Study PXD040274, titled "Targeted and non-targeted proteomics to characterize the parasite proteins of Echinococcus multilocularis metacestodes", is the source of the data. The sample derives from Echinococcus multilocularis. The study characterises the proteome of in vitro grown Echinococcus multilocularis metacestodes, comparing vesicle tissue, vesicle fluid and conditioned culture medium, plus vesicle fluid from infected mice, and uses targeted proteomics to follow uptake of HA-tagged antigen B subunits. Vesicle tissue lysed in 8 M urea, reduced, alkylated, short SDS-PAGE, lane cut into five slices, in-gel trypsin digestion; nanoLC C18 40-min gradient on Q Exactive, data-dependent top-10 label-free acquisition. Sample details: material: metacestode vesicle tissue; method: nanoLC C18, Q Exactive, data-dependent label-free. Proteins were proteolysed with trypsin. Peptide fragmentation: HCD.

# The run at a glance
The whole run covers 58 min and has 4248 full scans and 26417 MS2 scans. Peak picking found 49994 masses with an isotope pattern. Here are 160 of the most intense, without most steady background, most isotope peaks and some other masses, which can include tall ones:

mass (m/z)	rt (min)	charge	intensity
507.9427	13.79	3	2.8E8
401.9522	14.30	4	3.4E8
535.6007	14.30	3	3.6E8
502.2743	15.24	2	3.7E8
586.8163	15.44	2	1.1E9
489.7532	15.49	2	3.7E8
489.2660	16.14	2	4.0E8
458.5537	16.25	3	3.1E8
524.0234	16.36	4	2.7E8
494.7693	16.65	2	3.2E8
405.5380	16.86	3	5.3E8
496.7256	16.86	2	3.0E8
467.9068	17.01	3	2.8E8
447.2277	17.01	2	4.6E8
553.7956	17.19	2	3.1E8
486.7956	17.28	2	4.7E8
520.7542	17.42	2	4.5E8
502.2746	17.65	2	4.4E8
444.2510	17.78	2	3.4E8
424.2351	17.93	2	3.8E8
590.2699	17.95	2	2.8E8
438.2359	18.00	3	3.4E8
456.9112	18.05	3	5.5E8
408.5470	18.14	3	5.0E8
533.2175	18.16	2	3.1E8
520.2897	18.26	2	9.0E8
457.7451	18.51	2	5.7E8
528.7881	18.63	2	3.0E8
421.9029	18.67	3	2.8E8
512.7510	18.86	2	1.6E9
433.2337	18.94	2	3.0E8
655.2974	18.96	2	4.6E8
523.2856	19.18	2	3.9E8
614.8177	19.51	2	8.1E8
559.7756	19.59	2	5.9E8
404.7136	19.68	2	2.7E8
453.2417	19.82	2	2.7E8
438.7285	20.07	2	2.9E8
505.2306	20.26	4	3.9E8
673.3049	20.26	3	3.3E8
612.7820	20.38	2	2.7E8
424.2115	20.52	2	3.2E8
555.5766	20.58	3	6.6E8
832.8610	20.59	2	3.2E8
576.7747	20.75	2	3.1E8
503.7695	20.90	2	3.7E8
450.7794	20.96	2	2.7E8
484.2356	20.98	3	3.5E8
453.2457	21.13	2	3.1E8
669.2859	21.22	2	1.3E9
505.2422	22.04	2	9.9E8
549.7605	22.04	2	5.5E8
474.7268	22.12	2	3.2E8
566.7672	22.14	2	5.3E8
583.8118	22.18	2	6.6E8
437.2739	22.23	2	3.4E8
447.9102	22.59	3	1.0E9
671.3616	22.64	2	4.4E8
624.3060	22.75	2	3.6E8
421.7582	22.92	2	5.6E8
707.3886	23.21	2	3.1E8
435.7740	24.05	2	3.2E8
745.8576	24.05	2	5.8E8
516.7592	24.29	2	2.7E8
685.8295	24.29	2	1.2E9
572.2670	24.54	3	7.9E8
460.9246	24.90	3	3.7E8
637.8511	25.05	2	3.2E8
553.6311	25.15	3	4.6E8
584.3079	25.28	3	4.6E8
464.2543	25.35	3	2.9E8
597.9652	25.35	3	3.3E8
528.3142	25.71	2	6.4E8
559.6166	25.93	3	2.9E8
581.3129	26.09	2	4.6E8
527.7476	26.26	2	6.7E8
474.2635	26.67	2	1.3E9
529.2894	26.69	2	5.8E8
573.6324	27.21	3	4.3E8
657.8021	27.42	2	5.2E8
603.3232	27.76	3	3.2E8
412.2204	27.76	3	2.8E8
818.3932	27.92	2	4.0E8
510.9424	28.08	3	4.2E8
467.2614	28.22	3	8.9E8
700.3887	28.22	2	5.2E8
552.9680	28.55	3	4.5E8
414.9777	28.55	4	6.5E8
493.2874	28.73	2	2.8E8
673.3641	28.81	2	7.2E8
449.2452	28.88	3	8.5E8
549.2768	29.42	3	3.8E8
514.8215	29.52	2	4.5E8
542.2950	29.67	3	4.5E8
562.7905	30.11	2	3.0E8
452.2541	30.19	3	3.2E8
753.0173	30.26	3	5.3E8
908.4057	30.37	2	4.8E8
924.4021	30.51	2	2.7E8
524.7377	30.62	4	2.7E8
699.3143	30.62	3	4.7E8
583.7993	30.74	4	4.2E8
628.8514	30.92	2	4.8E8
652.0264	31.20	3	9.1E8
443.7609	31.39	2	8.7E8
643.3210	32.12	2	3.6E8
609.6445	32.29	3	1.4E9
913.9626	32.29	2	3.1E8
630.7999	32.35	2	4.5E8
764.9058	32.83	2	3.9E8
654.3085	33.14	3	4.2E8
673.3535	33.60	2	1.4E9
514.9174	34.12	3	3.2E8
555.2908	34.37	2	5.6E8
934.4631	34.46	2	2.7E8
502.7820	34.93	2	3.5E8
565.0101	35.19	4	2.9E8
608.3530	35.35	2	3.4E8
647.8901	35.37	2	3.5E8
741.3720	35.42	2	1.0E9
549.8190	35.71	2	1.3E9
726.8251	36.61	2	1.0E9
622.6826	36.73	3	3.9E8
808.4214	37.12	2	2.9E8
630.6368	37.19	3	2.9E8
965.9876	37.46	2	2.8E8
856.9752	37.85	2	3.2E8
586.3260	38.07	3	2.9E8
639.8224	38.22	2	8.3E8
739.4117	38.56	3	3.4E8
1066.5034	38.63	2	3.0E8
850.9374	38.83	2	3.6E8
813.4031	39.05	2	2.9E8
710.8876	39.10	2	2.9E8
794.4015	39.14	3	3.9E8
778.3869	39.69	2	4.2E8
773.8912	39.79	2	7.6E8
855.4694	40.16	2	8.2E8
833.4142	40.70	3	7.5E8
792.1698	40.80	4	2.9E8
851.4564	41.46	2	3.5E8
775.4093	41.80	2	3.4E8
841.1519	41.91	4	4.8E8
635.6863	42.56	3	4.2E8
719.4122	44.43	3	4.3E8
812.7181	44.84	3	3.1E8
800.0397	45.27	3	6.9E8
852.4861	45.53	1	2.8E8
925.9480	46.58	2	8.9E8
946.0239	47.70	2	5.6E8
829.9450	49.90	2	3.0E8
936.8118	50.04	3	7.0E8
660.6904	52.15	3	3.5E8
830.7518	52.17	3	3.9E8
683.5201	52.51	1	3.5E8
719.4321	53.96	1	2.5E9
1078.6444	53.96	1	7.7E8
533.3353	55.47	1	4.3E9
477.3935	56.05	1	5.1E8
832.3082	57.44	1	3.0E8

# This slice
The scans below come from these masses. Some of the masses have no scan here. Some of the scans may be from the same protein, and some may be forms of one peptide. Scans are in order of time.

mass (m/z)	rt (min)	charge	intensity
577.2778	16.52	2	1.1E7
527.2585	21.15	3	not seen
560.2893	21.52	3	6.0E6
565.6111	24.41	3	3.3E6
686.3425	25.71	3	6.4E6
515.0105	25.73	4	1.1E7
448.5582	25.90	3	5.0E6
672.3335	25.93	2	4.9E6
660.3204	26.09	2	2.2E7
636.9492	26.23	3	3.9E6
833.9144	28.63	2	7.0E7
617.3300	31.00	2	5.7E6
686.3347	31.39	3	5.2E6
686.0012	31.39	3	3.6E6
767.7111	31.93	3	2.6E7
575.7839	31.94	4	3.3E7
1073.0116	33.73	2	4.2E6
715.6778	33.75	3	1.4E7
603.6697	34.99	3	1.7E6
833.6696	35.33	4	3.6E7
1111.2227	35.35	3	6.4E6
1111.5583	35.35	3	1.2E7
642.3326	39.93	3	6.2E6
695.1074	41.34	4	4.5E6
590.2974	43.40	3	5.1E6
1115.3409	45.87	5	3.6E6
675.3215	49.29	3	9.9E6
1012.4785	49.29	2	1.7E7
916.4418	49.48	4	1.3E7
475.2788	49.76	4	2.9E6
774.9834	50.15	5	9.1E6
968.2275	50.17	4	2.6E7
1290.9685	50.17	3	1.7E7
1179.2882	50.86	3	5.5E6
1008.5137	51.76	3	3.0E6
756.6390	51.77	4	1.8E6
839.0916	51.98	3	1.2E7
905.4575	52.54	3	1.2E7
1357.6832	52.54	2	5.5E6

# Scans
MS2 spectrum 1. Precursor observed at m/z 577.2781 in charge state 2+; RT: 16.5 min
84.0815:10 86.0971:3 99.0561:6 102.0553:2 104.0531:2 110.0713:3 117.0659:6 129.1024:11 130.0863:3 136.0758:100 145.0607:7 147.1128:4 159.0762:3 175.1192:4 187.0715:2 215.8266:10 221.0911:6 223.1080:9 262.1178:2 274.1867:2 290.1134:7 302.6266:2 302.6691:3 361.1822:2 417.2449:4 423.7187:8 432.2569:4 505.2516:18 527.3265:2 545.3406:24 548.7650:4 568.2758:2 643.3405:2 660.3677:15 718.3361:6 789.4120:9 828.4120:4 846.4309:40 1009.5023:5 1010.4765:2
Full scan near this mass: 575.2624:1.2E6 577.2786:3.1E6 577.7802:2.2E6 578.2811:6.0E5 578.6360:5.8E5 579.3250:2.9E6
Explained peaks:
immonium K-NH3 84.0815
immonium L/I 86.0971
immonium E 102.0553
a2 117.0659
y1-H2O 129.1024
y1-NH3 130.0863
immonium Y 136.0758
b2 145.0607
y1 147.1128
internal GE-CO 159.0762
internal GE 187.0715
internal YG 221.0911
b3-H2O 290.1134
y7^2 423.7187
y3 432.2569
y8^2 505.2516
y4-H2O 527.3265
y4 545.3406
y9^2 548.7650
p-H2O^2 568.2758
y5-NH3 643.3405
y5 660.3677
y6 789.4120
y7 846.4309
y8 1009.5023
Potential peptides:
* GSYGEDLREK | 0.99
Protein: Annexin (EmuJ_000041200, A0A087VWP5)

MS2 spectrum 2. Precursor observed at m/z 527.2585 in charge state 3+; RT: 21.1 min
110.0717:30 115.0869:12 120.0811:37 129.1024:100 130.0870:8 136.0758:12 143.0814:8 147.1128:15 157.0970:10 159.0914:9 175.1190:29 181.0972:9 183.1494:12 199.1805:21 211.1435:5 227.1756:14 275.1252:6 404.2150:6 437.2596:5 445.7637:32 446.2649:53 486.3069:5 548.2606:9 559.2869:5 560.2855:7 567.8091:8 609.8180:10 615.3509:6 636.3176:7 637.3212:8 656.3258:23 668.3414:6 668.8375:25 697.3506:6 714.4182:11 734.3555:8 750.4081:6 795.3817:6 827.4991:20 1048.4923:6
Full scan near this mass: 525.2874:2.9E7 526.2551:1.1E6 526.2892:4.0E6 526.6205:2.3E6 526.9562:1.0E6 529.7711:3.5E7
Explained peaks:
a2 115.0869
y1-H2O 129.1024
y1-NH3 130.0870
immonium Y 136.0758
b2 143.0814
y1 147.1128
y4 404.2150
y7 795.3817
Potential peptides:
* AAEADAQKLYDAGEK | 0.90
Protein: Annexin (EmuJ_000041200, A0A087VWP5)

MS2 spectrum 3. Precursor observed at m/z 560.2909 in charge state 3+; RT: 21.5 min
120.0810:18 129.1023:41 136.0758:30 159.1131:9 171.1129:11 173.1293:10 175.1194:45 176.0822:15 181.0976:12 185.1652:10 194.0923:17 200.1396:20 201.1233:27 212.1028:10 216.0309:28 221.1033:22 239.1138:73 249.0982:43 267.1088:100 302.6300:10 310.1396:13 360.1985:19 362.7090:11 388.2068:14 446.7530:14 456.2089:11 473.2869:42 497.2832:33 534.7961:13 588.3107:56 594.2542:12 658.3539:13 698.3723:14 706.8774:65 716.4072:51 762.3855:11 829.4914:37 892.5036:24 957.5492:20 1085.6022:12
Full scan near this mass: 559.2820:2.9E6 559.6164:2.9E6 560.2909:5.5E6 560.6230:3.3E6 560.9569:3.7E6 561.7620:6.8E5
Explained peaks:
y1 175.1194
a2 239.1138
b2-H2O 249.0982
b2 267.1088
y3 360.1985
internal PTEQ 456.2089
y4 473.2869
y9-NH3^2 534.7961
y5 588.3107
b5 594.2542
y11^2 658.3539
y12-NH3^2 698.3723
y12^2 706.8774
y6 716.4072
y7 829.4914
y8 957.5492
y9 1085.6022
Potential peptides:
* HEPTEQQLKDIANR | 0.99
Protein: Annexin (EmuJ_000041200, A0A087VWP5)

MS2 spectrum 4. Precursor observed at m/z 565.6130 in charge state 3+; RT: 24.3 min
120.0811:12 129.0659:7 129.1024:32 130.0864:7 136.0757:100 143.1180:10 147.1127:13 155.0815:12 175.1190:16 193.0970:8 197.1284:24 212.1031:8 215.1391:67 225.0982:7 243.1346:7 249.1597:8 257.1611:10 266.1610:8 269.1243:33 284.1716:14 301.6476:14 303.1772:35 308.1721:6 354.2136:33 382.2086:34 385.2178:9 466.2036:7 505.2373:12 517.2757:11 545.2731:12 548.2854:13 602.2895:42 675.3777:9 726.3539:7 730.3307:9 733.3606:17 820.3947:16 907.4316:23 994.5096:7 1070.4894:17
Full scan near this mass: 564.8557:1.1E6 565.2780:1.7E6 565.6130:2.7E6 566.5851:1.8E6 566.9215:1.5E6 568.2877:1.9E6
Explained peaks:
y1-H2O 129.1024
y1-NH3 130.0864
immonium Y 136.0757
y1 147.1127
internal PG 155.0815
internal PGG 212.1031
a2 215.1391
b2 243.1346
y2-H2O 266.1610
internal PGGG 269.1243
y2 284.1716
internal PGGGI 382.2086
y3 385.2178
internal PGGGIY 545.2731
y4 548.2854
y14^2 726.3539
y6 733.3606
y7 820.3947
y8 907.4316
y9 1070.4894
Potential peptides:
* ELPGGGIYSSGQYTHK isolated at M+1 | 0.99
Protein: Expressed protein (EmuJ_000301100, A0A068XXF5)

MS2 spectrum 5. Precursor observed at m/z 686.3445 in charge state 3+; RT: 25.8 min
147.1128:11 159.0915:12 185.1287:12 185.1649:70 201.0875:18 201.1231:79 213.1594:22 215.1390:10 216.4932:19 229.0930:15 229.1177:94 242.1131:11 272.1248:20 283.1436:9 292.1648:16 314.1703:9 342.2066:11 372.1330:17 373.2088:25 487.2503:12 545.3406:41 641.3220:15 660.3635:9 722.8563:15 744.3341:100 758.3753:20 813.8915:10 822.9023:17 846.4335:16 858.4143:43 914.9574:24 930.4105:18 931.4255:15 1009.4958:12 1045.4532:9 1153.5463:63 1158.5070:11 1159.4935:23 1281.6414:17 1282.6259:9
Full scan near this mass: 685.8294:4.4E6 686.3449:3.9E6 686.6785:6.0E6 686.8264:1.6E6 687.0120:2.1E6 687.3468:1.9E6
Against scan 1, this peptide measures about 903.47 Da heavier. The peaks in common include scan 1's y1, y4, y5, y7 and y8.
Explained peaks:
y1 147.1128
internal IA 185.1287
internal AE 201.0875
a2 201.1231
b2 229.1177
internal AEA 272.1248
internal YK 292.1648
internal EIA 314.1703
y4 545.3406
y11^2 641.3220
y5 660.3635
y12^2 722.8563
y13^2 758.3753
y14-H2O^2 813.8915
y14^2 822.9023
y7 846.4335
y15^2 858.4143
y16^2 914.9574
y8 1009.4958
y10 1153.5463
y11 1281.6414
Potential peptides:
* VEIAEAYKGSYGEDLREK | 0.99
Protein: Annexin (EmuJ_000041200, A0A087VWP5)
Likely also present: VINNWPC(cam)NPEK/2 at m/z 685.83, with b2 213.1594, y3 373.2088, y4 487.2503, y6 744.3341, y7 930.4105, y9 1158.5070

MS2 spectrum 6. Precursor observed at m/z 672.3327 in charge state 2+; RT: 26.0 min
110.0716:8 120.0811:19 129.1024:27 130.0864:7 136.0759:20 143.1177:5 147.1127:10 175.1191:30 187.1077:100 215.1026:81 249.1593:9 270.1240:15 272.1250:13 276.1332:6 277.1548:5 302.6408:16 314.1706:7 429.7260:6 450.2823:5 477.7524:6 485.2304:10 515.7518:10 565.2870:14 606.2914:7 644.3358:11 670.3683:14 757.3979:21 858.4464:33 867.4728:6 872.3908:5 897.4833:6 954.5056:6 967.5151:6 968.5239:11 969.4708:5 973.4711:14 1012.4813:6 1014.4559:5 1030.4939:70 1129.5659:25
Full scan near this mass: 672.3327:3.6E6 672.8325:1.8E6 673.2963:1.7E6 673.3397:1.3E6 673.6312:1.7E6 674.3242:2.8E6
Explained peaks:
immonium F 120.0811
immonium Y 136.0759
y1 175.1191
a2 187.1077
b2 215.1026
internal VGD 272.1250
b3 314.1706
y7^2 429.7260
y3 450.2823
y9^2 515.7518
y10^2 565.2870
y5 670.3683
y6 757.3979
y7 858.4464
y8 973.4711
y9-H2O 1012.4813
y9 1030.4939
y10 1129.5659
Potential peptides:
* DVVGDTSGYFKR | 0.99
Protein: Annexin (EmuJ_000041200, A0A087VWP5)

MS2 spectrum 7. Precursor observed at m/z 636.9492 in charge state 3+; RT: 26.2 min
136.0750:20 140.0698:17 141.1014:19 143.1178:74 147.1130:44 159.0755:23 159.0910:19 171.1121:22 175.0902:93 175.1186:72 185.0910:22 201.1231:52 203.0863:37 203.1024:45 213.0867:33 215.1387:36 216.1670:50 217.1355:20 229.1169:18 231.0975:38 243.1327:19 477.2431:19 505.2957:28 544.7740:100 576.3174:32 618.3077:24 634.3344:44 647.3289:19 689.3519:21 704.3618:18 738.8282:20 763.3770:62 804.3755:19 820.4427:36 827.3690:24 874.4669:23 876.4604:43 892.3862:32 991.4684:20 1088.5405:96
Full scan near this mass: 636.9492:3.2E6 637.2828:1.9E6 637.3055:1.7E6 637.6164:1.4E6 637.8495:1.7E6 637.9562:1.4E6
Explained peaks:
internal GT 159.0755
a2 175.0902
y1 175.1186
internal DP-CO 185.0910
internal DL-CO 201.1231
b2 203.0863
internal TE-CO 203.1024
internal DP 213.0867
internal LE-CO 215.1387
internal DL 229.1169
internal TE 231.0975
internal LE 243.1327
y4 505.2957
y9^2 544.7740
y5 634.3344
y13^2 738.8282
y6 763.3770
y7 876.4604
y9 1088.5405
Potential peptides:
* AMTEGTDDPDLEEAMKR | 0.99
Protein: Eukaryotic translation initiation (EmuJ_000129400, A0A087VYW1)

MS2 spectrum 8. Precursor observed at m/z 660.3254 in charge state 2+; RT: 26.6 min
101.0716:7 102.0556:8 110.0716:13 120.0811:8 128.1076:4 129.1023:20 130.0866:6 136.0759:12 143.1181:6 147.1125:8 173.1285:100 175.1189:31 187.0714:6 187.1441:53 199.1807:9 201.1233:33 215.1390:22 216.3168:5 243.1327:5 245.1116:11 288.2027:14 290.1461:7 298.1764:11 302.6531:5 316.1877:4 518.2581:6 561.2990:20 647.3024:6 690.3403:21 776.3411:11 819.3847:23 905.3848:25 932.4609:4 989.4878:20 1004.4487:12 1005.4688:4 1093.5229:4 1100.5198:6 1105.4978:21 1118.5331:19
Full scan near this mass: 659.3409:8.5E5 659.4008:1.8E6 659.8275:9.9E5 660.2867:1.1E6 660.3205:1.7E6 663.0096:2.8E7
Explained peaks:
immonium E 102.0556
a2 173.1285
y1 175.1189
internal EG 187.0714
b2 201.1233
internal IE 243.1327
y2 288.2027
y5 561.2990
y6 690.3403
y7 819.3847
y8 932.4609
y9 989.4878
y10-H2O 1100.5198
y10 1118.5331
Potential peptides:
* SIEGLEEGSEIR isolated at M+1 | 0.90
Protein: Eukaryotic translation initiation (EmuJ_000129400, A0A087VYW1)
Likely also present: TLTVEEEVEDR/2 at m/z 660.32, with b2 215.1390, y2 290.1461, b3 316.1877, y4 518.2581, y5 647.3024, y6 776.3411, y7 905.3848, y8 1004.4487, y9 1105.4978

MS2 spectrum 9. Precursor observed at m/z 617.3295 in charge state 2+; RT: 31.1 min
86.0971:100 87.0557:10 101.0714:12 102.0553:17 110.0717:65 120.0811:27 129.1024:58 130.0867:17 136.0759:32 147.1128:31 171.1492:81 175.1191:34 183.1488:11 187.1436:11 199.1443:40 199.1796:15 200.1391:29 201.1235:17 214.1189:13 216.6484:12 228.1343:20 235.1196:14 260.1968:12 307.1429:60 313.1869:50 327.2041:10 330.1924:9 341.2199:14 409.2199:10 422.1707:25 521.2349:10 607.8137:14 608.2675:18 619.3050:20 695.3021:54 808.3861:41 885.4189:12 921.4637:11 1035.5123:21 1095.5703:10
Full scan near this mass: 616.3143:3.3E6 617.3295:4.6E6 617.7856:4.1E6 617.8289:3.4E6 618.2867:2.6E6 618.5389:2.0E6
Explained peaks:
immonium L/I 86.0971
immonium N 87.0557
y1-H2O 129.1024
y1-NH3 130.0867
y1 147.1128
a2 171.1492
b2 199.1443
internal NL-CO 200.1391
internal LS 201.1235
internal VN 214.1189
internal NL 228.1343
y2 307.1429
b3 313.1869
internal VNL 327.2041
internal NLL 341.2199
y3 422.1707
y4 521.2349
y5 608.2675
y6 695.3021
y7 808.3861
y8 921.4637
y9 1035.5123
Potential peptides:
* VVNLLSSVDC(cam)K | 0.99
Protein: Eukaryotic translation initiation (EmuJ_000129400, A0A087VYW1)

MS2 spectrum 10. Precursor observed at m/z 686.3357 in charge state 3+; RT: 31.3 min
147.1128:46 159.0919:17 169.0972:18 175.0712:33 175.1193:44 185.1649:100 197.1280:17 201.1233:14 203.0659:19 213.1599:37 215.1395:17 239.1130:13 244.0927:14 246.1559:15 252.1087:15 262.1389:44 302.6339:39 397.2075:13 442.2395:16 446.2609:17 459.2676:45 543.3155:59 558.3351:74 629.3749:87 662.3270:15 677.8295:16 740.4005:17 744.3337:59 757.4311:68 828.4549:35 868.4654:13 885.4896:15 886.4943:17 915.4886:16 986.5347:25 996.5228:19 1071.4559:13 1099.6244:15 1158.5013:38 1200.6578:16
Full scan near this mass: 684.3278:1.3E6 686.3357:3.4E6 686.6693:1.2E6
Explained peaks:
a2 175.0712
y1 175.1193
internal TL-H2O 197.1280
b2 203.0659
internal TL 215.1395
internal HT 239.1130
internal NE 244.0927
y2 246.1559
y4-NH3 442.2395
y4 459.2676
y5 558.3351
y6 629.3749
y7-NH3 740.4005
y7 757.4311
y8-NH3 868.4654
y8 885.4896
y8+i 886.4943
y9 986.5347
y10 1099.6244
y11 1200.6578
Potential peptides:
* DSNEC(cam)LHTLTQQAVNVAR isolated at M+1 | 0.98
Protein: Eukaryotic translation initiation (EmuJ_000129400, A0A087VYW1)

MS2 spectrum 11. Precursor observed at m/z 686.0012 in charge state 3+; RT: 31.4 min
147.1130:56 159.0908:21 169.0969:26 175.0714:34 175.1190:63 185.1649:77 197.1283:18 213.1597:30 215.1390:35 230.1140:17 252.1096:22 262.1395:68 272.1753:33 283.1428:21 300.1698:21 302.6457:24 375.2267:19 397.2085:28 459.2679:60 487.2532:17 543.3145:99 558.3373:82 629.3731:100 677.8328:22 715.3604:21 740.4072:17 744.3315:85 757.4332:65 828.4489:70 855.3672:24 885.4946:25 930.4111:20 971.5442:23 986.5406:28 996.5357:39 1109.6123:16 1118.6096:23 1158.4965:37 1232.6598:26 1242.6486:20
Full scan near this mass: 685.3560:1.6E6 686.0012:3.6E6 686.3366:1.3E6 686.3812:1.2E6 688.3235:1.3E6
Explained peaks:
a2 175.0714
y1 175.1190
y4 459.2679
y5 558.3373
y6 629.3731
y7-NH3 740.4072
y7 757.4332
y8 885.4946
y9 986.5406
Potential peptides:
* DSNEC(cam)LHTLTQQAVNVAR | 0.90
Protein: Eukaryotic translation initiation (EmuJ_000129400, A0A087VYW1)

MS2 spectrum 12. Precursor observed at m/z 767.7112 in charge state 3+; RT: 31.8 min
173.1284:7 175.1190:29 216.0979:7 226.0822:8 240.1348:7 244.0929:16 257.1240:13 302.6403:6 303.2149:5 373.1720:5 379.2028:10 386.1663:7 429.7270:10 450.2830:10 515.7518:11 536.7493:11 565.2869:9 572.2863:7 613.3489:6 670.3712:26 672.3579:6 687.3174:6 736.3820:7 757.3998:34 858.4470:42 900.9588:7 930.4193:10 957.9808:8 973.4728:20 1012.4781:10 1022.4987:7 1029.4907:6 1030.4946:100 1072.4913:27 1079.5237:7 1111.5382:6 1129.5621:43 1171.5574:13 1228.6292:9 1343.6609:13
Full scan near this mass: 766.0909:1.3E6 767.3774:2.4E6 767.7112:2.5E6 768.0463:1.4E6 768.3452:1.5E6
Explained peaks:
y1 175.1190
internal NE-CO 216.0979
internal NE-H2O 226.0822
internal NE 244.0929
b3 257.1240
y2 303.2149
internal EKD 373.1720
y6^2 379.2028
b4 386.1663
y7^2 429.7270
y3 450.2830
y9^2 515.7518
b10^2 536.7493
y10^2 565.2869
y4 613.3489
y5 670.3712
y13^2 736.3820
y6 757.3998
y7 858.4470
y16^2 900.9588
y17^2 957.9808
y8 973.4728
y9-H2O 1012.4781
y18^2 1022.4987
y9 1030.4946
b10 1072.4913
y19^2 1079.5237
y10 1129.5621
b11 1171.5574
y11 1228.6292
y12 1343.6609
Potential peptides:
* AANENSLEKDVVGDTSGYFKR isolated at M+1 | 0.99
Protein: Annexin (EmuJ_000041200, A0A087VWP5)

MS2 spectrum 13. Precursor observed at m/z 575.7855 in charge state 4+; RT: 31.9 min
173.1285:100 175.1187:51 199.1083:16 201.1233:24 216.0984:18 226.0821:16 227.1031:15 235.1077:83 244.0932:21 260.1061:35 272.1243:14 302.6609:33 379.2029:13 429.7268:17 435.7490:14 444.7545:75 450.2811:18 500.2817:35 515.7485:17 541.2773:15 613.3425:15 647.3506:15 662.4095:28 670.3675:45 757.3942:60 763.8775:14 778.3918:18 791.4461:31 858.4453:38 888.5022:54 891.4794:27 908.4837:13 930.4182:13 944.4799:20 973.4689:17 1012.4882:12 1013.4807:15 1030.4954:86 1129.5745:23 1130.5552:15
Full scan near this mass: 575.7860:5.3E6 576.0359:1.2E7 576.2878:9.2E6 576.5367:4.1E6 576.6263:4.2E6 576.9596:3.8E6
Against scan 6, this peptide measures about 956.46 Da heavier. Recurring here: that scan's y5, y6, y7, y7^2, y8, y9, y9^2 and y10.
Explained peaks:
y1 175.1187
internal VGD 272.1243
y6^2 379.2029
y7^2 429.7268
y3 450.2811
y9^2 515.7485
y4 613.3425
y5 670.3675
y6 757.3942
y7 858.4453
y8 973.4689
y9-H2O 1012.4882
y9 1030.4954
y10 1129.5745
Potential peptides:
* AANENSLEKDVVGDTSGYFKR | 0.90
Protein: Annexin (EmuJ_000041200, A0A087VWP5)

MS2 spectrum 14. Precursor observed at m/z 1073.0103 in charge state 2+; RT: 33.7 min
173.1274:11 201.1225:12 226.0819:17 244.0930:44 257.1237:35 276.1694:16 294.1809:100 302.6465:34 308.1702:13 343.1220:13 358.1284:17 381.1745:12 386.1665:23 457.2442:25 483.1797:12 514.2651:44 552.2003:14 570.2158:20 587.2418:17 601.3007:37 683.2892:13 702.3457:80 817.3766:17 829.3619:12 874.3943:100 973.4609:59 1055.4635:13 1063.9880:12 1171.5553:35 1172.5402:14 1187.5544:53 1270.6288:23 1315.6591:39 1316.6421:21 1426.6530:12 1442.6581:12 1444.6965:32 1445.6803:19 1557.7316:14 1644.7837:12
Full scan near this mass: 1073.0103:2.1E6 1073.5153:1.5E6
Explained peaks:
internal SL-CO 173.1274
internal SL 201.1225
internal NE-H2O 226.0819
internal NE 244.0930
b3 257.1237
y2-H2O 276.1694
y2 294.1809
b4 386.1665
y3 457.2442
b5-NH3 483.1797
y4 514.2651
b6-NH3 570.2158
b6 587.2418
y5 601.3007
y6 702.3457
y7 817.3766
b8 829.3619
y8 874.3943
y9 973.4609
b10-NH3 1055.4635
p-NH3^2 1063.9880
b11 1171.5553
y11 1187.5544
b12 1270.6288
y12 1315.6591
y13 1444.6965
Potential peptides:
* AANENSLEKDVVGDTSGYFK isolated at M+1 | 0.99
Protein: Annexin (EmuJ_000041200, A0A087VWP5)

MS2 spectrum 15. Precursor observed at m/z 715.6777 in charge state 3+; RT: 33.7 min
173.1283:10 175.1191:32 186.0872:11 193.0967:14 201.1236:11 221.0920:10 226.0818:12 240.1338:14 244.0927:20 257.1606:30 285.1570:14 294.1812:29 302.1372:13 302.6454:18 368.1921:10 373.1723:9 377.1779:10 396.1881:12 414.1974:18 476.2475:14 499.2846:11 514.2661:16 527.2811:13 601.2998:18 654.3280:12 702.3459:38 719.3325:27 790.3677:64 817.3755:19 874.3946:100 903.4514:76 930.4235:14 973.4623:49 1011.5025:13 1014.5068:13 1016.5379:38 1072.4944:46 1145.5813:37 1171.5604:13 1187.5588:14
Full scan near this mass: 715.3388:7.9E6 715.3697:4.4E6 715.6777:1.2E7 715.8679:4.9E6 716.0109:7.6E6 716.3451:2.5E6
Explained peaks:
y2 294.1812
internal EKD 373.1723
y4 514.2661
y5 601.2998
y6 702.3459
y7 817.3755
y8 874.3946
y9 973.4623
b10 1072.4944
b11 1171.5604
y11 1187.5588
Potential peptides:
* AANENSLEKDVVGDTSGYFK isolated at M+1 | 0.90
Protein: Annexin (EmuJ_000041200, A0A087VWP5)

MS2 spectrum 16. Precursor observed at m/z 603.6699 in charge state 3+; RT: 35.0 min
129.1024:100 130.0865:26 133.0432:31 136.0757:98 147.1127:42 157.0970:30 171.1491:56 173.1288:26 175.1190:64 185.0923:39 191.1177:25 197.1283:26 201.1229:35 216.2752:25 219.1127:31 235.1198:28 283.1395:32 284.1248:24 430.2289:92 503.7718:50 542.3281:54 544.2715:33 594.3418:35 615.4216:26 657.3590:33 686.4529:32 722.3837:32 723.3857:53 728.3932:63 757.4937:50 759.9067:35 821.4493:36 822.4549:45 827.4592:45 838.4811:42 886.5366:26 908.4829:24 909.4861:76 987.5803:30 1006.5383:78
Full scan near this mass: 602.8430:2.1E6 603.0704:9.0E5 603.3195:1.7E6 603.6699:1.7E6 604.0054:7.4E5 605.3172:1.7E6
Explained peaks:
y1-H2O 129.1024
y1-NH3 130.0865
y1 147.1127
internal PGE 284.1248
y4 430.2289
y5 544.2715
y6 657.3590
b8-NH3 722.3837
b8-NH3+i 723.3857
y7 728.3932
y8 827.4592
Potential peptides:
* AAVNVINGEIVAINPGEK isolated at M+1 | 0.90
Protein: Eukaryotic translation initiation (EmuJ_000129400, A0A087VYW1)

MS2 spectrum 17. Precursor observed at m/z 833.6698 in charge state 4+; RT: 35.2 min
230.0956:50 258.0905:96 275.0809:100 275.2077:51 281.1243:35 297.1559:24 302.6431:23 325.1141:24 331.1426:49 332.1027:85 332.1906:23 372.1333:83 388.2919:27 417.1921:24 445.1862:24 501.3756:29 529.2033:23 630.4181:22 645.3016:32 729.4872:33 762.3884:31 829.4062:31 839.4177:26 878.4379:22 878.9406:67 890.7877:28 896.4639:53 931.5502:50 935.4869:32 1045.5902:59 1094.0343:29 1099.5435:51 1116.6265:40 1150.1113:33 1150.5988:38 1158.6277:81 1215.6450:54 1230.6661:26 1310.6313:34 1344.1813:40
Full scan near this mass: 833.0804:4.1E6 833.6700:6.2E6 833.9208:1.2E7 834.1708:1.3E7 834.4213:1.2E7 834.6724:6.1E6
Explained peaks:
internal PC(cam)-CO 230.0956
internal PC(cam) 258.0905
internal NC(cam) 275.0809
y2 275.2077
b3-H2O 297.1559
internal C(cam)GL 331.1426
internal NC(cam)G 332.1027
internal PC(cam)N 372.1333
y3 388.2919
internal NC(cam)GL 445.1862
y4 501.3756
y5 630.4181
b6 645.3016
y6 729.4872
p-NH3^4 829.4062
y23^3 896.4639
y8 931.5502
y9 1045.5902
y10 1116.6265
y20-NH3^2 1150.1113
y20^2 1158.6277
y21^2 1215.6450
y11 1230.6661
y23^2 1344.1813
Potential peptides:
* VTNC(cam)GLPC(cam)NPTLRPYPNFNANSDVELLKK | 0.90
Protein: Annexin (EmuJ_000041200, A0A087VWP5)

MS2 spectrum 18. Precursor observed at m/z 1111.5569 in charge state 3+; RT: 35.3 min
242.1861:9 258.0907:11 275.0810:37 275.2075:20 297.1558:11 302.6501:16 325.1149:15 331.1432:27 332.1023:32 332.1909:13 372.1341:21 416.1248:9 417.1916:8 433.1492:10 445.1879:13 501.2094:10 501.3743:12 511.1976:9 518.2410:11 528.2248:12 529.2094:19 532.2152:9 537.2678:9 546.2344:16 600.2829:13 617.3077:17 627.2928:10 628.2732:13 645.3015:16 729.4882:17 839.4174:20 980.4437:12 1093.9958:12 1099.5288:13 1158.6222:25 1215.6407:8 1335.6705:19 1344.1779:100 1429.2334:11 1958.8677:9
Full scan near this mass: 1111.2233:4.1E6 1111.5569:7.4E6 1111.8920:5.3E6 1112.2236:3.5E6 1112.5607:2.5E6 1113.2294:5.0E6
Explained peaks:
internal LK 242.1861
internal PC(cam) 258.0907
internal NC(cam) 275.0810
y2 275.2075
b3-H2O 297.1558
internal C(cam)GL 331.1432
internal NC(cam)G 332.1023
internal PC(cam)N 372.1341
internal TNC(cam)G 433.1492
internal NC(cam)GL 445.1879
y4 501.3743
b5 532.2152
a6 617.3077
b6-H2O 627.2928
b6-NH3 628.2732
b6 645.3015
y6 729.4882
y20^2 1158.6222
y21^2 1215.6407
y23-NH3^2 1335.6705
y23^2 1344.1779
y25^2 1429.2334
Potential peptides:
* VTNC(cam)GLPC(cam)NPTLRPYPNFNANSDVELLKK isolated at M+1 | 0.90
Protein: Annexin (EmuJ_000041200, A0A087VWP5)

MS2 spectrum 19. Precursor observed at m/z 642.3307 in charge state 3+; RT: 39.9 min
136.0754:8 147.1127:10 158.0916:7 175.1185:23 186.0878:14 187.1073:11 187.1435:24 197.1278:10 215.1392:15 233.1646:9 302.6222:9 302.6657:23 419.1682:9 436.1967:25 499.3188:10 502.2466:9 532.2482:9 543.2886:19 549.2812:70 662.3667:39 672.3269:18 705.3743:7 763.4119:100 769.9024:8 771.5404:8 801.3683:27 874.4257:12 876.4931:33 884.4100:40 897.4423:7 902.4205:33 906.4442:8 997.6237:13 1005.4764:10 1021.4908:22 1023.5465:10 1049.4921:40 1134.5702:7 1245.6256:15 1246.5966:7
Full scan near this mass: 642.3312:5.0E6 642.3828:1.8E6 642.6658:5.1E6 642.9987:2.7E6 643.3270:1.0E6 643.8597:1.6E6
Explained peaks:
y1-NH3 158.0916
y1 175.1185
internal IT-CO 187.1435
internal IT-H2O 197.1278
internal IT 215.1392
y3-NH3 419.1682
y3 436.1967
y4-NH3 532.2482
b5 543.2886
y4 549.2812
y5 662.3667
b6 672.3269
y6 763.4119
b7 801.3683
a8 874.4257
y7 876.4931
b8-H2O 884.4100
b8 902.4205
a9 1021.4908
b9 1049.4921
b11-H2O 1245.6256
b11-NH3 1246.5966
Potential peptides:
* RLGTDEETFITILC(cam)TR | 0.99
Protein: Annexin (EmuJ_000041200, A0A087VWP5)

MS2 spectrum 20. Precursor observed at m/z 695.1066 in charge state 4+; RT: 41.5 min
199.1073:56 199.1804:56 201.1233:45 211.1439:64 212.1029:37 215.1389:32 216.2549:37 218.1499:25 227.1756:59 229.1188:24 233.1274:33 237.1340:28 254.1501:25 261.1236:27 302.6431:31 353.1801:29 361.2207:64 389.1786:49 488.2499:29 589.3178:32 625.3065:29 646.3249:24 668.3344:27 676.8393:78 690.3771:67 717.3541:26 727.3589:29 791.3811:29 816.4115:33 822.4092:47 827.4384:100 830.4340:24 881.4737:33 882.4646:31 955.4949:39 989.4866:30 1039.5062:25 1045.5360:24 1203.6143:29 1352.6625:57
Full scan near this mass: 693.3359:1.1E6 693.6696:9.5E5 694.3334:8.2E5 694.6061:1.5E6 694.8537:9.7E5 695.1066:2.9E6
Explained peaks:
b2 211.1439
y3 361.2207
internal PYQ 389.1786
internal PYQV 488.2499
internal PYQVH 625.3065
y11^2 676.8393
y6 690.3771
y12^2 727.3589
y7 827.4384
y8 955.4949
y11 1352.6625
Potential peptides:
* LPTPYQVHSWLTPNWQHTLDSVR isolated at M+2 | 0.90
Protein: Eukaryotic translation initiation (EmuJ_000129400, A0A087VYW1)

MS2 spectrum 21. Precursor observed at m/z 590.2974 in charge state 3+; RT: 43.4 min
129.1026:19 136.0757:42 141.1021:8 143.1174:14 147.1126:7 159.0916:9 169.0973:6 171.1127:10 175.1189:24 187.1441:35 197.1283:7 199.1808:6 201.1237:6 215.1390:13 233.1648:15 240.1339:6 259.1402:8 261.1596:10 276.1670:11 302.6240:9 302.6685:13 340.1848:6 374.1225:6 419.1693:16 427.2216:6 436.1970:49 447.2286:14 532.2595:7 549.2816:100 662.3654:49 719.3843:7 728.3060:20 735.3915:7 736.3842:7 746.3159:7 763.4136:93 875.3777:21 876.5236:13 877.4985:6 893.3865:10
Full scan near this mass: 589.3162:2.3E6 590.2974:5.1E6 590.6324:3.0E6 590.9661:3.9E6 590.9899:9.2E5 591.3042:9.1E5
Relative to scan 19, this peptide measures about 156.10 Da lighter. Recurring here: scan 19's y1, y3, y4, y5 and y6. Moved by the same mass: scan 19's b8 to 746.3159 (b7 here), b9 to 893.3865 (b8 here).
Explained peaks:
a2 143.1174
b2 171.1127
y1 175.1189
internal IT-CO 187.1441
internal IT-H2O 197.1283
internal IT 215.1390
internal FI-CO 233.1648
y2-NH3 259.1402
internal FI 261.1596
y2 276.1670
internal DEE 374.1225
y3-NH3 419.1693
y3 436.1970
y4-NH3 532.2595
y4 549.2816
y5 662.3654
b7-H2O 728.3060
b7 746.3159
y6 763.4136
b8-H2O 875.3777
b8 893.3865
Potential peptides:
* LGTDEETFITILC(cam)TR | 0.99
Protein: Annexin (EmuJ_000041200, A0A087VWP5)

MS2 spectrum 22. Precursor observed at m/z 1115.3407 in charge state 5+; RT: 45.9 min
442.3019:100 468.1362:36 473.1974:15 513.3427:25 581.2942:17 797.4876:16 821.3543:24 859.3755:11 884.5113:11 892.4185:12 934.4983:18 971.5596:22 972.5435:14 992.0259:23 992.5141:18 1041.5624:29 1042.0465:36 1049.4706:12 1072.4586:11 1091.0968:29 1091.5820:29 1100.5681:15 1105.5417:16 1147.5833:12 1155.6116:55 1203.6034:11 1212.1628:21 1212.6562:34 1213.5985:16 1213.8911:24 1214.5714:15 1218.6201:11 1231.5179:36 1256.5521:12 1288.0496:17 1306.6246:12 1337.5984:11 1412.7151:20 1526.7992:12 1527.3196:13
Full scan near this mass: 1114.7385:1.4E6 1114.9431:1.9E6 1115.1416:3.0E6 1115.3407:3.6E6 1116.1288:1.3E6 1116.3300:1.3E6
Explained peaks: none
Potential peptides: no confident match

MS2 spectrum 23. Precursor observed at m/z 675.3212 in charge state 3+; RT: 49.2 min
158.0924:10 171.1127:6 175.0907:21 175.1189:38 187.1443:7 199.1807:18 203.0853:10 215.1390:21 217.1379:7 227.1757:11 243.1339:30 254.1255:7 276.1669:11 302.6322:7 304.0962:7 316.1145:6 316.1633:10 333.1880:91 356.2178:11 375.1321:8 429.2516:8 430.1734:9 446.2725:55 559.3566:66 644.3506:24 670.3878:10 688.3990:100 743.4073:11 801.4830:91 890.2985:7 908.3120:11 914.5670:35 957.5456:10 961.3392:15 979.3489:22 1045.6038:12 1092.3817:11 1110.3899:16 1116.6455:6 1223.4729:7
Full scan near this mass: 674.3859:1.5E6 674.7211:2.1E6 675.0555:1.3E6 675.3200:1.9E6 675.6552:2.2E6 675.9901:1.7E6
Explained peaks:
y1-NH3 158.0924
internal LG 171.1127
a2 175.0907
y1 175.1189
internal II-CO 199.1807
b2 203.0853
internal IE-CO 215.1390
internal II 227.1757
internal IE 243.1339
y2 276.1669
internal MDG 304.0962
internal DEA 316.1145
y3-NH3 316.1633
y3 333.1880
internal IIE 356.2178
b4 375.1321
internal AMII 429.2516
y4 446.2725
y5 559.3566
y6-H2O 670.3878
y6 688.3990
y7 801.4830
b9-H2O 890.2985
b9 908.3120
y8 914.5670
b10-H2O 961.3392
b10 979.3489
y9 1045.6038
b11-H2O 1092.3817
b11 1110.3899
y10 1116.6455
b12 1223.4729
Potential peptides:
* AMDGMGTDEAMIIEILGTR | 0.99
Protein: Annexin (EmuJ_000041200, A0A087VWP5)

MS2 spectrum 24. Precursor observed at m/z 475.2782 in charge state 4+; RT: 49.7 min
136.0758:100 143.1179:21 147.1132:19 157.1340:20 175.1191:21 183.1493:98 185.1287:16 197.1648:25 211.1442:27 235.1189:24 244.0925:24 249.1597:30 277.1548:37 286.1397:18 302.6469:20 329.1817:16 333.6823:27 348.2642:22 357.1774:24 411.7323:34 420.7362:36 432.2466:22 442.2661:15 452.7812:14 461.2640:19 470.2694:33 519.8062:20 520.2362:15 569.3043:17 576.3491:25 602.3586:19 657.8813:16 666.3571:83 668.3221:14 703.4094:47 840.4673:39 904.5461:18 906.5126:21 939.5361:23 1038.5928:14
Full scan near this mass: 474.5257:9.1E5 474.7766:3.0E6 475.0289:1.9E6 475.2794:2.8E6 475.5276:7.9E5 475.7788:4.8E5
Explained peaks:
immonium Y 136.0758
a2 157.1340
y1 175.1191
b2 185.1287
internal AGD 244.0925
internal LY-CO 249.1597
internal LY 277.1548
internal GDL 286.1397
a4 329.1817
b4 357.1774
y7-H2O^2 411.7323
y7^2 420.7362
y8-H2O^2 461.2640
y9^2 519.8062
y10^2 576.3491
y5 602.3586
y11^2 657.8813
y6 703.4094
y7 840.4673
y8 939.5361
Potential peptides:
* LAGDLLYLVVHTLEGKR isolated at M+1 | 0.99
Protein: Eukaryotic translation initiation (EmuJ_000129400, A0A087VYW1)

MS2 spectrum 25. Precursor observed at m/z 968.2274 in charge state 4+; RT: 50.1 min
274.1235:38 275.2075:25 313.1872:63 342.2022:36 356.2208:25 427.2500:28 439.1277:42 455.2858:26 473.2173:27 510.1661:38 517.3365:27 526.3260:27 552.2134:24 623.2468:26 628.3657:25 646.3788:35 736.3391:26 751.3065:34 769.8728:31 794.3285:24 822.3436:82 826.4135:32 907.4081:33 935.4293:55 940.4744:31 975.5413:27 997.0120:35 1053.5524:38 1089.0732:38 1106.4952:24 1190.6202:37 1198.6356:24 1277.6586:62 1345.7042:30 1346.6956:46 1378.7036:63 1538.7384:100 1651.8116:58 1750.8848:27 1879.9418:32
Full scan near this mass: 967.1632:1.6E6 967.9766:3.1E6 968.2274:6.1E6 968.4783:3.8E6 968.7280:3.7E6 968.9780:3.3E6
Explained peaks:
internal LC(cam) 274.1235
y2 275.2075
b3 313.1872
internal IEV 342.2022
internal LIE 356.2208
internal C(cam)YD 439.1277
internal LIEV 455.2858
b4 473.2173
internal C(cam)YDA 510.1661
y4 517.3365
internal LC(cam)YD 552.2134
y5-H2O 628.3657
y5 646.3788
b6 751.3065
y13^2 769.8728
b7 822.3436
y14^2 826.4135
b8 935.4293
y16^2 940.4744
y8 975.5413
y17^2 997.0120
y18^2 1053.5524
y19^2 1089.0732
b10 1106.4952
y10 1190.6202
y11 1277.6586
y24^2 1346.6956
y12 1378.7036
y13 1538.7384
y14 1651.8116
y15 1750.8848
y16 1879.9418
Potential peptides:
* AQLC(cam)YDAINGAGTDELALIEVIC(cam)TSTNSEIEELKK isolated at M+1 | 0.98
Protein: Annexin (EmuJ_000041200, A0A087VWP5)

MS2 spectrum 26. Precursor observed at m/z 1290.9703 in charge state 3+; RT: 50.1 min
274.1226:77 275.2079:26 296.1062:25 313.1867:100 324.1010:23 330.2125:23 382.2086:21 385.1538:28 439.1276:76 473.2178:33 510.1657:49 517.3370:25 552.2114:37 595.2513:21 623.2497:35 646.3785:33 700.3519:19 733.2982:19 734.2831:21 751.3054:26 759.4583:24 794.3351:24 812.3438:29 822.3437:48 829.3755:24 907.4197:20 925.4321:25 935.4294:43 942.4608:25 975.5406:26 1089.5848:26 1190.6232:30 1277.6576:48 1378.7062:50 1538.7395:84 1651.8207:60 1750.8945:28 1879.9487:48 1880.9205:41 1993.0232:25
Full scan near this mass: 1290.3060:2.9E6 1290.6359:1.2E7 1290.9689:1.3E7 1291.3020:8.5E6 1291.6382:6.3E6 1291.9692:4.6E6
Explained peaks:
internal LC(cam) 274.1226
y2 275.2079
internal C(cam)Y-CO 296.1062
b3 313.1867
internal C(cam)Y 324.1010
internal C(cam)YD 439.1276
b4 473.2178
internal C(cam)YDA 510.1657
y4 517.3370
internal LC(cam)YD 552.2114
y5 646.3785
b6-H2O 733.2982
b6-NH3 734.2831
b6 751.3054
y6 759.4583
b7 822.3437
b8 935.4294
y8 975.5406
y9 1089.5848
y10 1190.6232
y11 1277.6576
y12 1378.7062
y13 1538.7395
y14 1651.8207
y15 1750.8945
y16 1879.9487
y17 1993.0232
Potential peptides:
* AQLC(cam)YDAINGAGTDELALIEVIC(cam)TSTNSEIEELKK isolated at M+2 | 0.90
* AQLC(cam)YDAIN(deam)GAGTDELALIEVIC(cam)TSTNSEIEELKK isolated at M+1 | 0.05
Protein: Annexin (EmuJ_000041200, A0A087VWP5)

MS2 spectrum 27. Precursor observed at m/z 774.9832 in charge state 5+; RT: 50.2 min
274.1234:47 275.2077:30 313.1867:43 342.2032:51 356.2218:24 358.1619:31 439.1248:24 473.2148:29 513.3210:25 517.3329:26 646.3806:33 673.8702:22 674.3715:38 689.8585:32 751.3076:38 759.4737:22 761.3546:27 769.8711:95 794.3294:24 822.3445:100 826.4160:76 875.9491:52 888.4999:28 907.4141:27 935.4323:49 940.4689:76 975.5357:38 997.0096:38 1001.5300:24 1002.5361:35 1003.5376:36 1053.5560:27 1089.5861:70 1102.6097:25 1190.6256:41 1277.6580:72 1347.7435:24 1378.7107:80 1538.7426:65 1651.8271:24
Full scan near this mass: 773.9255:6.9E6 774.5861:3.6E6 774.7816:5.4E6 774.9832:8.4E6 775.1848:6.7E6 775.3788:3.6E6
Explained peaks:
internal LC(cam) 274.1234
y2 275.2077
b3 313.1867
internal IEV 342.2032
internal DEL 358.1619
internal C(cam)YD 439.1248
b4 473.2148
y4 517.3329
y5 646.3806
y12^2 689.8585
b6 751.3076
y6 759.4737
y13-NH3^2 761.3546
y13^2 769.8711
b7 822.3445
y14^2 826.4160
y15^2 875.9491
y7 888.4999
b8 935.4323
y16^2 940.4689
y8 975.5357
y17^2 997.0096
y18^2 1053.5560
y9 1089.5861
y10 1190.6256
y11 1277.6580
y12 1378.7107
y13 1538.7426
y14 1651.8271
Potential peptides:
* AQLC(cam)YDAINGAGTDELALIEVIC(cam)TSTNSEIEELKK isolated at M+2 | 0.80
* AQLC(cam)YDAIN(deam)GAGTDELALIEVIC(cam)TSTNSEIEELKK isolated at M+1 | 0.15
Protein: Annexin (EmuJ_000041200, A0A087VWP5)

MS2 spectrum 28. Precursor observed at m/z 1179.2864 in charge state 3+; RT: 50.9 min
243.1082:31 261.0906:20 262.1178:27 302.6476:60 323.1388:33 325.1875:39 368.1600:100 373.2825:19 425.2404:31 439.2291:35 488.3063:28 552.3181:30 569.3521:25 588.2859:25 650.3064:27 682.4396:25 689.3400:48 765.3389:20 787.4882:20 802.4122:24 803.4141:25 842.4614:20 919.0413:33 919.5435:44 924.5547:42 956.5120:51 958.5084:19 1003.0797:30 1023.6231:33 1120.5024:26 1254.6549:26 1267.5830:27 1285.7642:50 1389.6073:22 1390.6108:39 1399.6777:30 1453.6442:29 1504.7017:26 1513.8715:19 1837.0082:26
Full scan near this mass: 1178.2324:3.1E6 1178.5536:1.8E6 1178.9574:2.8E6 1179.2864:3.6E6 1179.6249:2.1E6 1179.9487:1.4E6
Explained peaks:
internal PVQ 325.1875
b3 368.1600
y3 373.2825
internal PVQN 439.2291
y4 488.3063
internal PVQNI 552.3181
y6-H2O 682.4396
y7 787.4882
y16^2 919.0413
y16^2+i 919.5435
y8 924.5547
y18^2 1003.0797
y9 1023.6231
y11 1285.7642
Potential peptides:
* GFYVNQTTDEIFNPAPVQNIYVVHSLVDLLK isolated at M+2 | 0.85
* something unlisted | 0.15
Protein: Eukaryotic translation initiation (EmuJ_000129400, A0A087VYW1)

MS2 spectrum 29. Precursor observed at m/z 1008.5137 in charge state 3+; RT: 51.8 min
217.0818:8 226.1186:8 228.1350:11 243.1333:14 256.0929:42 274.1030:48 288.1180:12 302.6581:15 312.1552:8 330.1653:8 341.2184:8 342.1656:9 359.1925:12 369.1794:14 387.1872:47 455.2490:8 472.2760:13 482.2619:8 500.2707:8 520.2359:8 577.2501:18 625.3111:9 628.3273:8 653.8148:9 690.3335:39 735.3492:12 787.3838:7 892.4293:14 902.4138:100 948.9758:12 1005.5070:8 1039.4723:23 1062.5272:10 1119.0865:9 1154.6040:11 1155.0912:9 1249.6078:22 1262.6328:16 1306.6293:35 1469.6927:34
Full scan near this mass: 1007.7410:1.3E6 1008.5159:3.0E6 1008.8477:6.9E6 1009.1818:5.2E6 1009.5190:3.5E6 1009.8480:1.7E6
Explained peaks:
internal SE 217.0818
internal LN 228.1350
internal EL 243.1333
b3-H2O 256.0929
b3 274.1030
internal SEA 288.1180
internal SEL-H2O 312.1552
internal SEL 330.1653
internal LNL 341.2184
a4 359.1925
b4-H2O 369.1794
b4 387.1872
a5 472.2760
b5-H2O 482.2619
b5 500.2707
y5 577.2501
y11^2 625.3111
y12^2 653.8148
y6 690.3335
y13^2 735.3492
b8 787.3838
y16^2 892.4293
y8 902.4138
y17^2 948.9758
y18^2 1005.5070
y9 1039.4723
y19^2 1062.5272
y20^2 1119.0865
y21^2 1154.6040
y11 1249.6078
y23^2 1262.6328
y12 1306.6293
y13 1469.6927
Potential peptides:
* GSELISEALNLLNTVYGPLHPDIGAC(cam)NR | 0.99
Protein: Eukaryotic translation initiation (EmuJ_000129400, A0A087VYW1)

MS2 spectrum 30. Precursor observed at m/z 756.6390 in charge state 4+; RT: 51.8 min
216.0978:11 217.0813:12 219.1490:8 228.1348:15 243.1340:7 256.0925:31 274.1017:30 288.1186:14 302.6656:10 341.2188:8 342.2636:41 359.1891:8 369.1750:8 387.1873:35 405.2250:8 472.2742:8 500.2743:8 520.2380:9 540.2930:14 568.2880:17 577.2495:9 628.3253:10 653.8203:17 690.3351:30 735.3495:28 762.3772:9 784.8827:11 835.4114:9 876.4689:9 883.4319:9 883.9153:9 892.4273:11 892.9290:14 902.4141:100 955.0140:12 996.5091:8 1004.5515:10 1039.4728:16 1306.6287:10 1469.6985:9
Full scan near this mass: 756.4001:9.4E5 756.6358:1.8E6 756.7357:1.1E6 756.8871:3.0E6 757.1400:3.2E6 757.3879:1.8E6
Same neutral mass as scan 29, at another charge and at about the same time. The peaks in common include that scan's y6, y8, y9, y12, y12^2, y13, y13^2 and y16^2.
Explained peaks:
internal NT 216.0978
internal SE 217.0813
internal LN 228.1348
internal EL 243.1340
b3-H2O 256.0925
b3 274.1017
internal SEA 288.1186
internal LNL 341.2188
a4 359.1891
b4-H2O 369.1750
b4 387.1873
internal GPLH 405.2250
a5 472.2742
b5 500.2743
y5 577.2495
y12^2 653.8203
y6 690.3351
y13^2 735.3495
y14^2 784.8827
y15^2 835.4114
y16-H2O^2 883.4319
y16-NH3^2 883.9153
y16^2 892.4273
y16^2+i 892.9290
y8 902.4141
b10-H2O 996.5091
y9 1039.4728
y12 1306.6287
y13 1469.6985
Potential peptides:
* GSELISEALNLLNTVYGPLHPDIGAC(cam)NR | 0.90
Protein: Eukaryotic translation initiation (EmuJ_000129400, A0A087VYW1)

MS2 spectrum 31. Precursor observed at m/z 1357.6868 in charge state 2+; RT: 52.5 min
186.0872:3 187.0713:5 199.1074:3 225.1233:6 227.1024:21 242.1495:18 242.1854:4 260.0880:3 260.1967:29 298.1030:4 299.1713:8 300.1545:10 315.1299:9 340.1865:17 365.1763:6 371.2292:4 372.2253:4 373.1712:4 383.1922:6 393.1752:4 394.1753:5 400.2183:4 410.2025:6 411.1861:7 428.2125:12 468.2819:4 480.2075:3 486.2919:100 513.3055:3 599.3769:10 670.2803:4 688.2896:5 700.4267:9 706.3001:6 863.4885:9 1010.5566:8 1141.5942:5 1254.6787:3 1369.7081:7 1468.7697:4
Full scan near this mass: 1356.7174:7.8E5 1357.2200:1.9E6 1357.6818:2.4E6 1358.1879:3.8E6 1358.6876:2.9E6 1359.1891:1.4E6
Explained peaks:
internal QG 186.0872
internal GE 187.0713
internal PE-CO 199.1074
b2-NH3 225.1233
internal PE 227.1024
b2 242.1495
y2-H2O 242.1854
internal SGD 260.0880
y2 260.1967
b3 299.1713
internal GEL 300.1545
internal QGE 315.1299
internal IPE 340.1865
y3-H2O 371.2292
internal LSGD 373.1712
a4 400.2183
b4-H2O 410.2025
b4-NH3 411.1861
b4 428.2125
y4-H2O 468.2819
y4 486.2919
y5 599.3769
y6 700.4267
y7 863.4885
y8 1010.5566
y9 1141.5942
y10 1254.6787
y11 1369.7081
y12 1468.7697
Potential peptides:
* LQGELSGDFGELVDLMFYTIPELK | 0.99
Protein: Annexin (EmuJ_000041200, A0A087VWP5)

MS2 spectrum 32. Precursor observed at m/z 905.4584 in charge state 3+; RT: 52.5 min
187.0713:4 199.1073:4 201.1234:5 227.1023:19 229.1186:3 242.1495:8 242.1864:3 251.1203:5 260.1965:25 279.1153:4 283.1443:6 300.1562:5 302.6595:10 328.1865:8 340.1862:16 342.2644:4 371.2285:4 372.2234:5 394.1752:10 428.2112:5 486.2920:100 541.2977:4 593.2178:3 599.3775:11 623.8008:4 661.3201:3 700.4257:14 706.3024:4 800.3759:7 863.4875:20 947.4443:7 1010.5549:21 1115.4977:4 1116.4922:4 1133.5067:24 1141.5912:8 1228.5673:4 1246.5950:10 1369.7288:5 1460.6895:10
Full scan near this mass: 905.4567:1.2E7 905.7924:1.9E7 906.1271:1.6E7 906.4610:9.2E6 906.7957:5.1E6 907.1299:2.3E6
Same neutral mass as scan 31, in a different charge state and at about the same time. The peaks in common include that scan's b4, y2, y4, y5, y6, y7, y8 and y9.
Explained peaks:
internal GE 187.0713
internal PE-CO 199.1073
internal LS 201.1234
internal PE 227.1023
internal DL 229.1186
b2 242.1495
y2-H2O 242.1864
internal MF-CO 251.1203
y2 260.1965
internal MF 279.1153
internal GEL 300.1562
internal LVD 328.1865
internal IPE 340.1862
y3-H2O 371.2285
b4 428.2112
y4 486.2920
b5 541.2977
y5 599.3775
y6 700.4257
b8 800.3759
y7 863.4875
b9 947.4443
y8 1010.5549
b11-H2O 1115.4977
b11-NH3 1116.4922
b11 1133.5067
y9 1141.5912
b12 1246.5950
b14 1460.6895
Potential peptides:
* LQGELSGDFGELVDLMFYTIPELK | 0.99
Protein: Annexin (EmuJ_000041200, A0A087VWP5)

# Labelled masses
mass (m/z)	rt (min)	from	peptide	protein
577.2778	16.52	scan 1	GSYGEDLREK	Annexin (A0A087VWP5)
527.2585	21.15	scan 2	AAEADAQKLYDAGEK	Annexin (A0A087VWP5)
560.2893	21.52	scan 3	HEPTEQQLKDIANR	Annexin (A0A087VWP5)
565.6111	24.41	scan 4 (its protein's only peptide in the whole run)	ELPGGGIYSSGQYTHK isolated at M+1	Expressed protein (A0A068XXF5) (rests on one peptide)
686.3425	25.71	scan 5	VEIAEAYKGSYGEDLREK	Annexin (A0A087VWP5)
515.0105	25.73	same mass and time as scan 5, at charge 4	VEIAEAYKGSYGEDLREK	Annexin (A0A087VWP5)
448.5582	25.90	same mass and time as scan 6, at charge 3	DVVGDTSGYFKR	Annexin (A0A087VWP5)
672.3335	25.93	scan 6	DVVGDTSGYFKR	Annexin (A0A087VWP5)
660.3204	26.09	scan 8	SIEGLEEGSEIR isolated at M+1	Eukaryotic translation initiation (A0A087VYW1)
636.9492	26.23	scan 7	AMTEGTDDPDLEEAMKR	Eukaryotic translation initiation (A0A087VYW1)
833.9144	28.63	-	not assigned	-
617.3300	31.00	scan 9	VVNLLSSVDC(cam)K	Eukaryotic translation initiation (A0A087VYW1)
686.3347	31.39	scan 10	DSNEC(cam)LHTLTQQAVNVAR isolated at M+1	Eukaryotic translation initiation (A0A087VYW1)
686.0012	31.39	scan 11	DSNEC(cam)LHTLTQQAVNVAR	Eukaryotic translation initiation (A0A087VYW1)
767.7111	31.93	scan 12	AANENSLEKDVVGDTSGYFKR isolated at M+1	Annexin (A0A087VWP5)
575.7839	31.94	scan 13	AANENSLEKDVVGDTSGYFKR	Annexin (A0A087VWP5)
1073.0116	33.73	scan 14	AANENSLEKDVVGDTSGYFK isolated at M+1	Annexin (A0A087VWP5)
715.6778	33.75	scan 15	AANENSLEKDVVGDTSGYFK isolated at M+1	Annexin (A0A087VWP5)
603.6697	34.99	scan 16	AAVNVINGEIVAINPGEK isolated at M+1	Eukaryotic translation initiation (A0A087VYW1)
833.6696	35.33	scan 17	VTNC(cam)GLPC(cam)NPTLRPYPNFNANSDVELLKK	Annexin (A0A087VWP5)
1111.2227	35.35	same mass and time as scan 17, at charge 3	VTNC(cam)GLPC(cam)NPTLRPYPNFNANSDVELLKK	Annexin (A0A087VWP5)
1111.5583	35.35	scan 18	VTNC(cam)GLPC(cam)NPTLRPYPNFNANSDVELLKK isolated at M+1	Annexin (A0A087VWP5)
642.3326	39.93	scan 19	RLGTDEETFITILC(cam)TR	Annexin (A0A087VWP5)
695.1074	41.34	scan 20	LPTPYQVHSWLTPNWQHTLDSVR isolated at M+2	Eukaryotic translation initiation (A0A087VYW1)
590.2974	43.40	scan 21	LGTDEETFITILC(cam)TR	Annexin (A0A087VWP5)
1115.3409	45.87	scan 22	not assigned	-
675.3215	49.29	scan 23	AMDGMGTDEAMIIEILGTR	Annexin (A0A087VWP5)
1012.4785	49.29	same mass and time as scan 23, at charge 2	AMDGMGTDEAMIIEILGTR	Annexin (A0A087VWP5)
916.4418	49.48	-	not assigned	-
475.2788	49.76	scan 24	LAGDLLYLVVHTLEGKR isolated at M+1	Eukaryotic translation initiation (A0A087VYW1)
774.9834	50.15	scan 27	AQLC(cam)YDAINGAGTDELALIEVIC(cam)TSTNSEIEELKK isolated at M+2 (uncertain)	Annexin (A0A087VWP5)
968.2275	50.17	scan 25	AQLC(cam)YDAINGAGTDELALIEVIC(cam)TSTNSEIEELKK isolated at M+1	Annexin (A0A087VWP5)
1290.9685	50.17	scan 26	AQLC(cam)YDAINGAGTDELALIEVIC(cam)TSTNSEIEELKK isolated at M+2	Annexin (A0A087VWP5)
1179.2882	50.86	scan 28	GFYVNQTTDEIFNPAPVQNIYVVHSLVDLLK isolated at M+2	Eukaryotic translation initiation (A0A087VYW1)
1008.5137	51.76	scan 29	GSELISEALNLLNTVYGPLHPDIGAC(cam)NR	Eukaryotic translation initiation (A0A087VYW1)
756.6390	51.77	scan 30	GSELISEALNLLNTVYGPLHPDIGAC(cam)NR	Eukaryotic translation initiation (A0A087VYW1)
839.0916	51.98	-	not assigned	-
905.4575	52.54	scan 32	LQGELSGDFGELVDLMFYTIPELK	Annexin (A0A087VWP5)
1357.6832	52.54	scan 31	LQGELSGDFGELVDLMFYTIPELK	Annexin (A0A087VWP5)

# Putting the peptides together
- Scans 1, 2, 3, 5, 6, 12, 13, 14, 15, 17, 18, 19, 21, 23, 25, 26, 27, 31 and 32: 13 peptides of Annexin (EmuJ_000041200, A0A087VWP5). These scans cover residues 5-52, 58-134, 146-166, 177-190 and 200-230 of its 348 residues.
- Scans 7, 8, 9, 10, 11, 16, 20, 24, 28, 29 and 30: 9 peptides of Eukaryotic translation initiation (EmuJ_000129400, A0A087VYW1). These scans cover residues 93-104, 219-235, 244-274, 300-322, 383-400, 529-539, 696-712, 1016-1043 and 1208-1225 of its 1332 residues.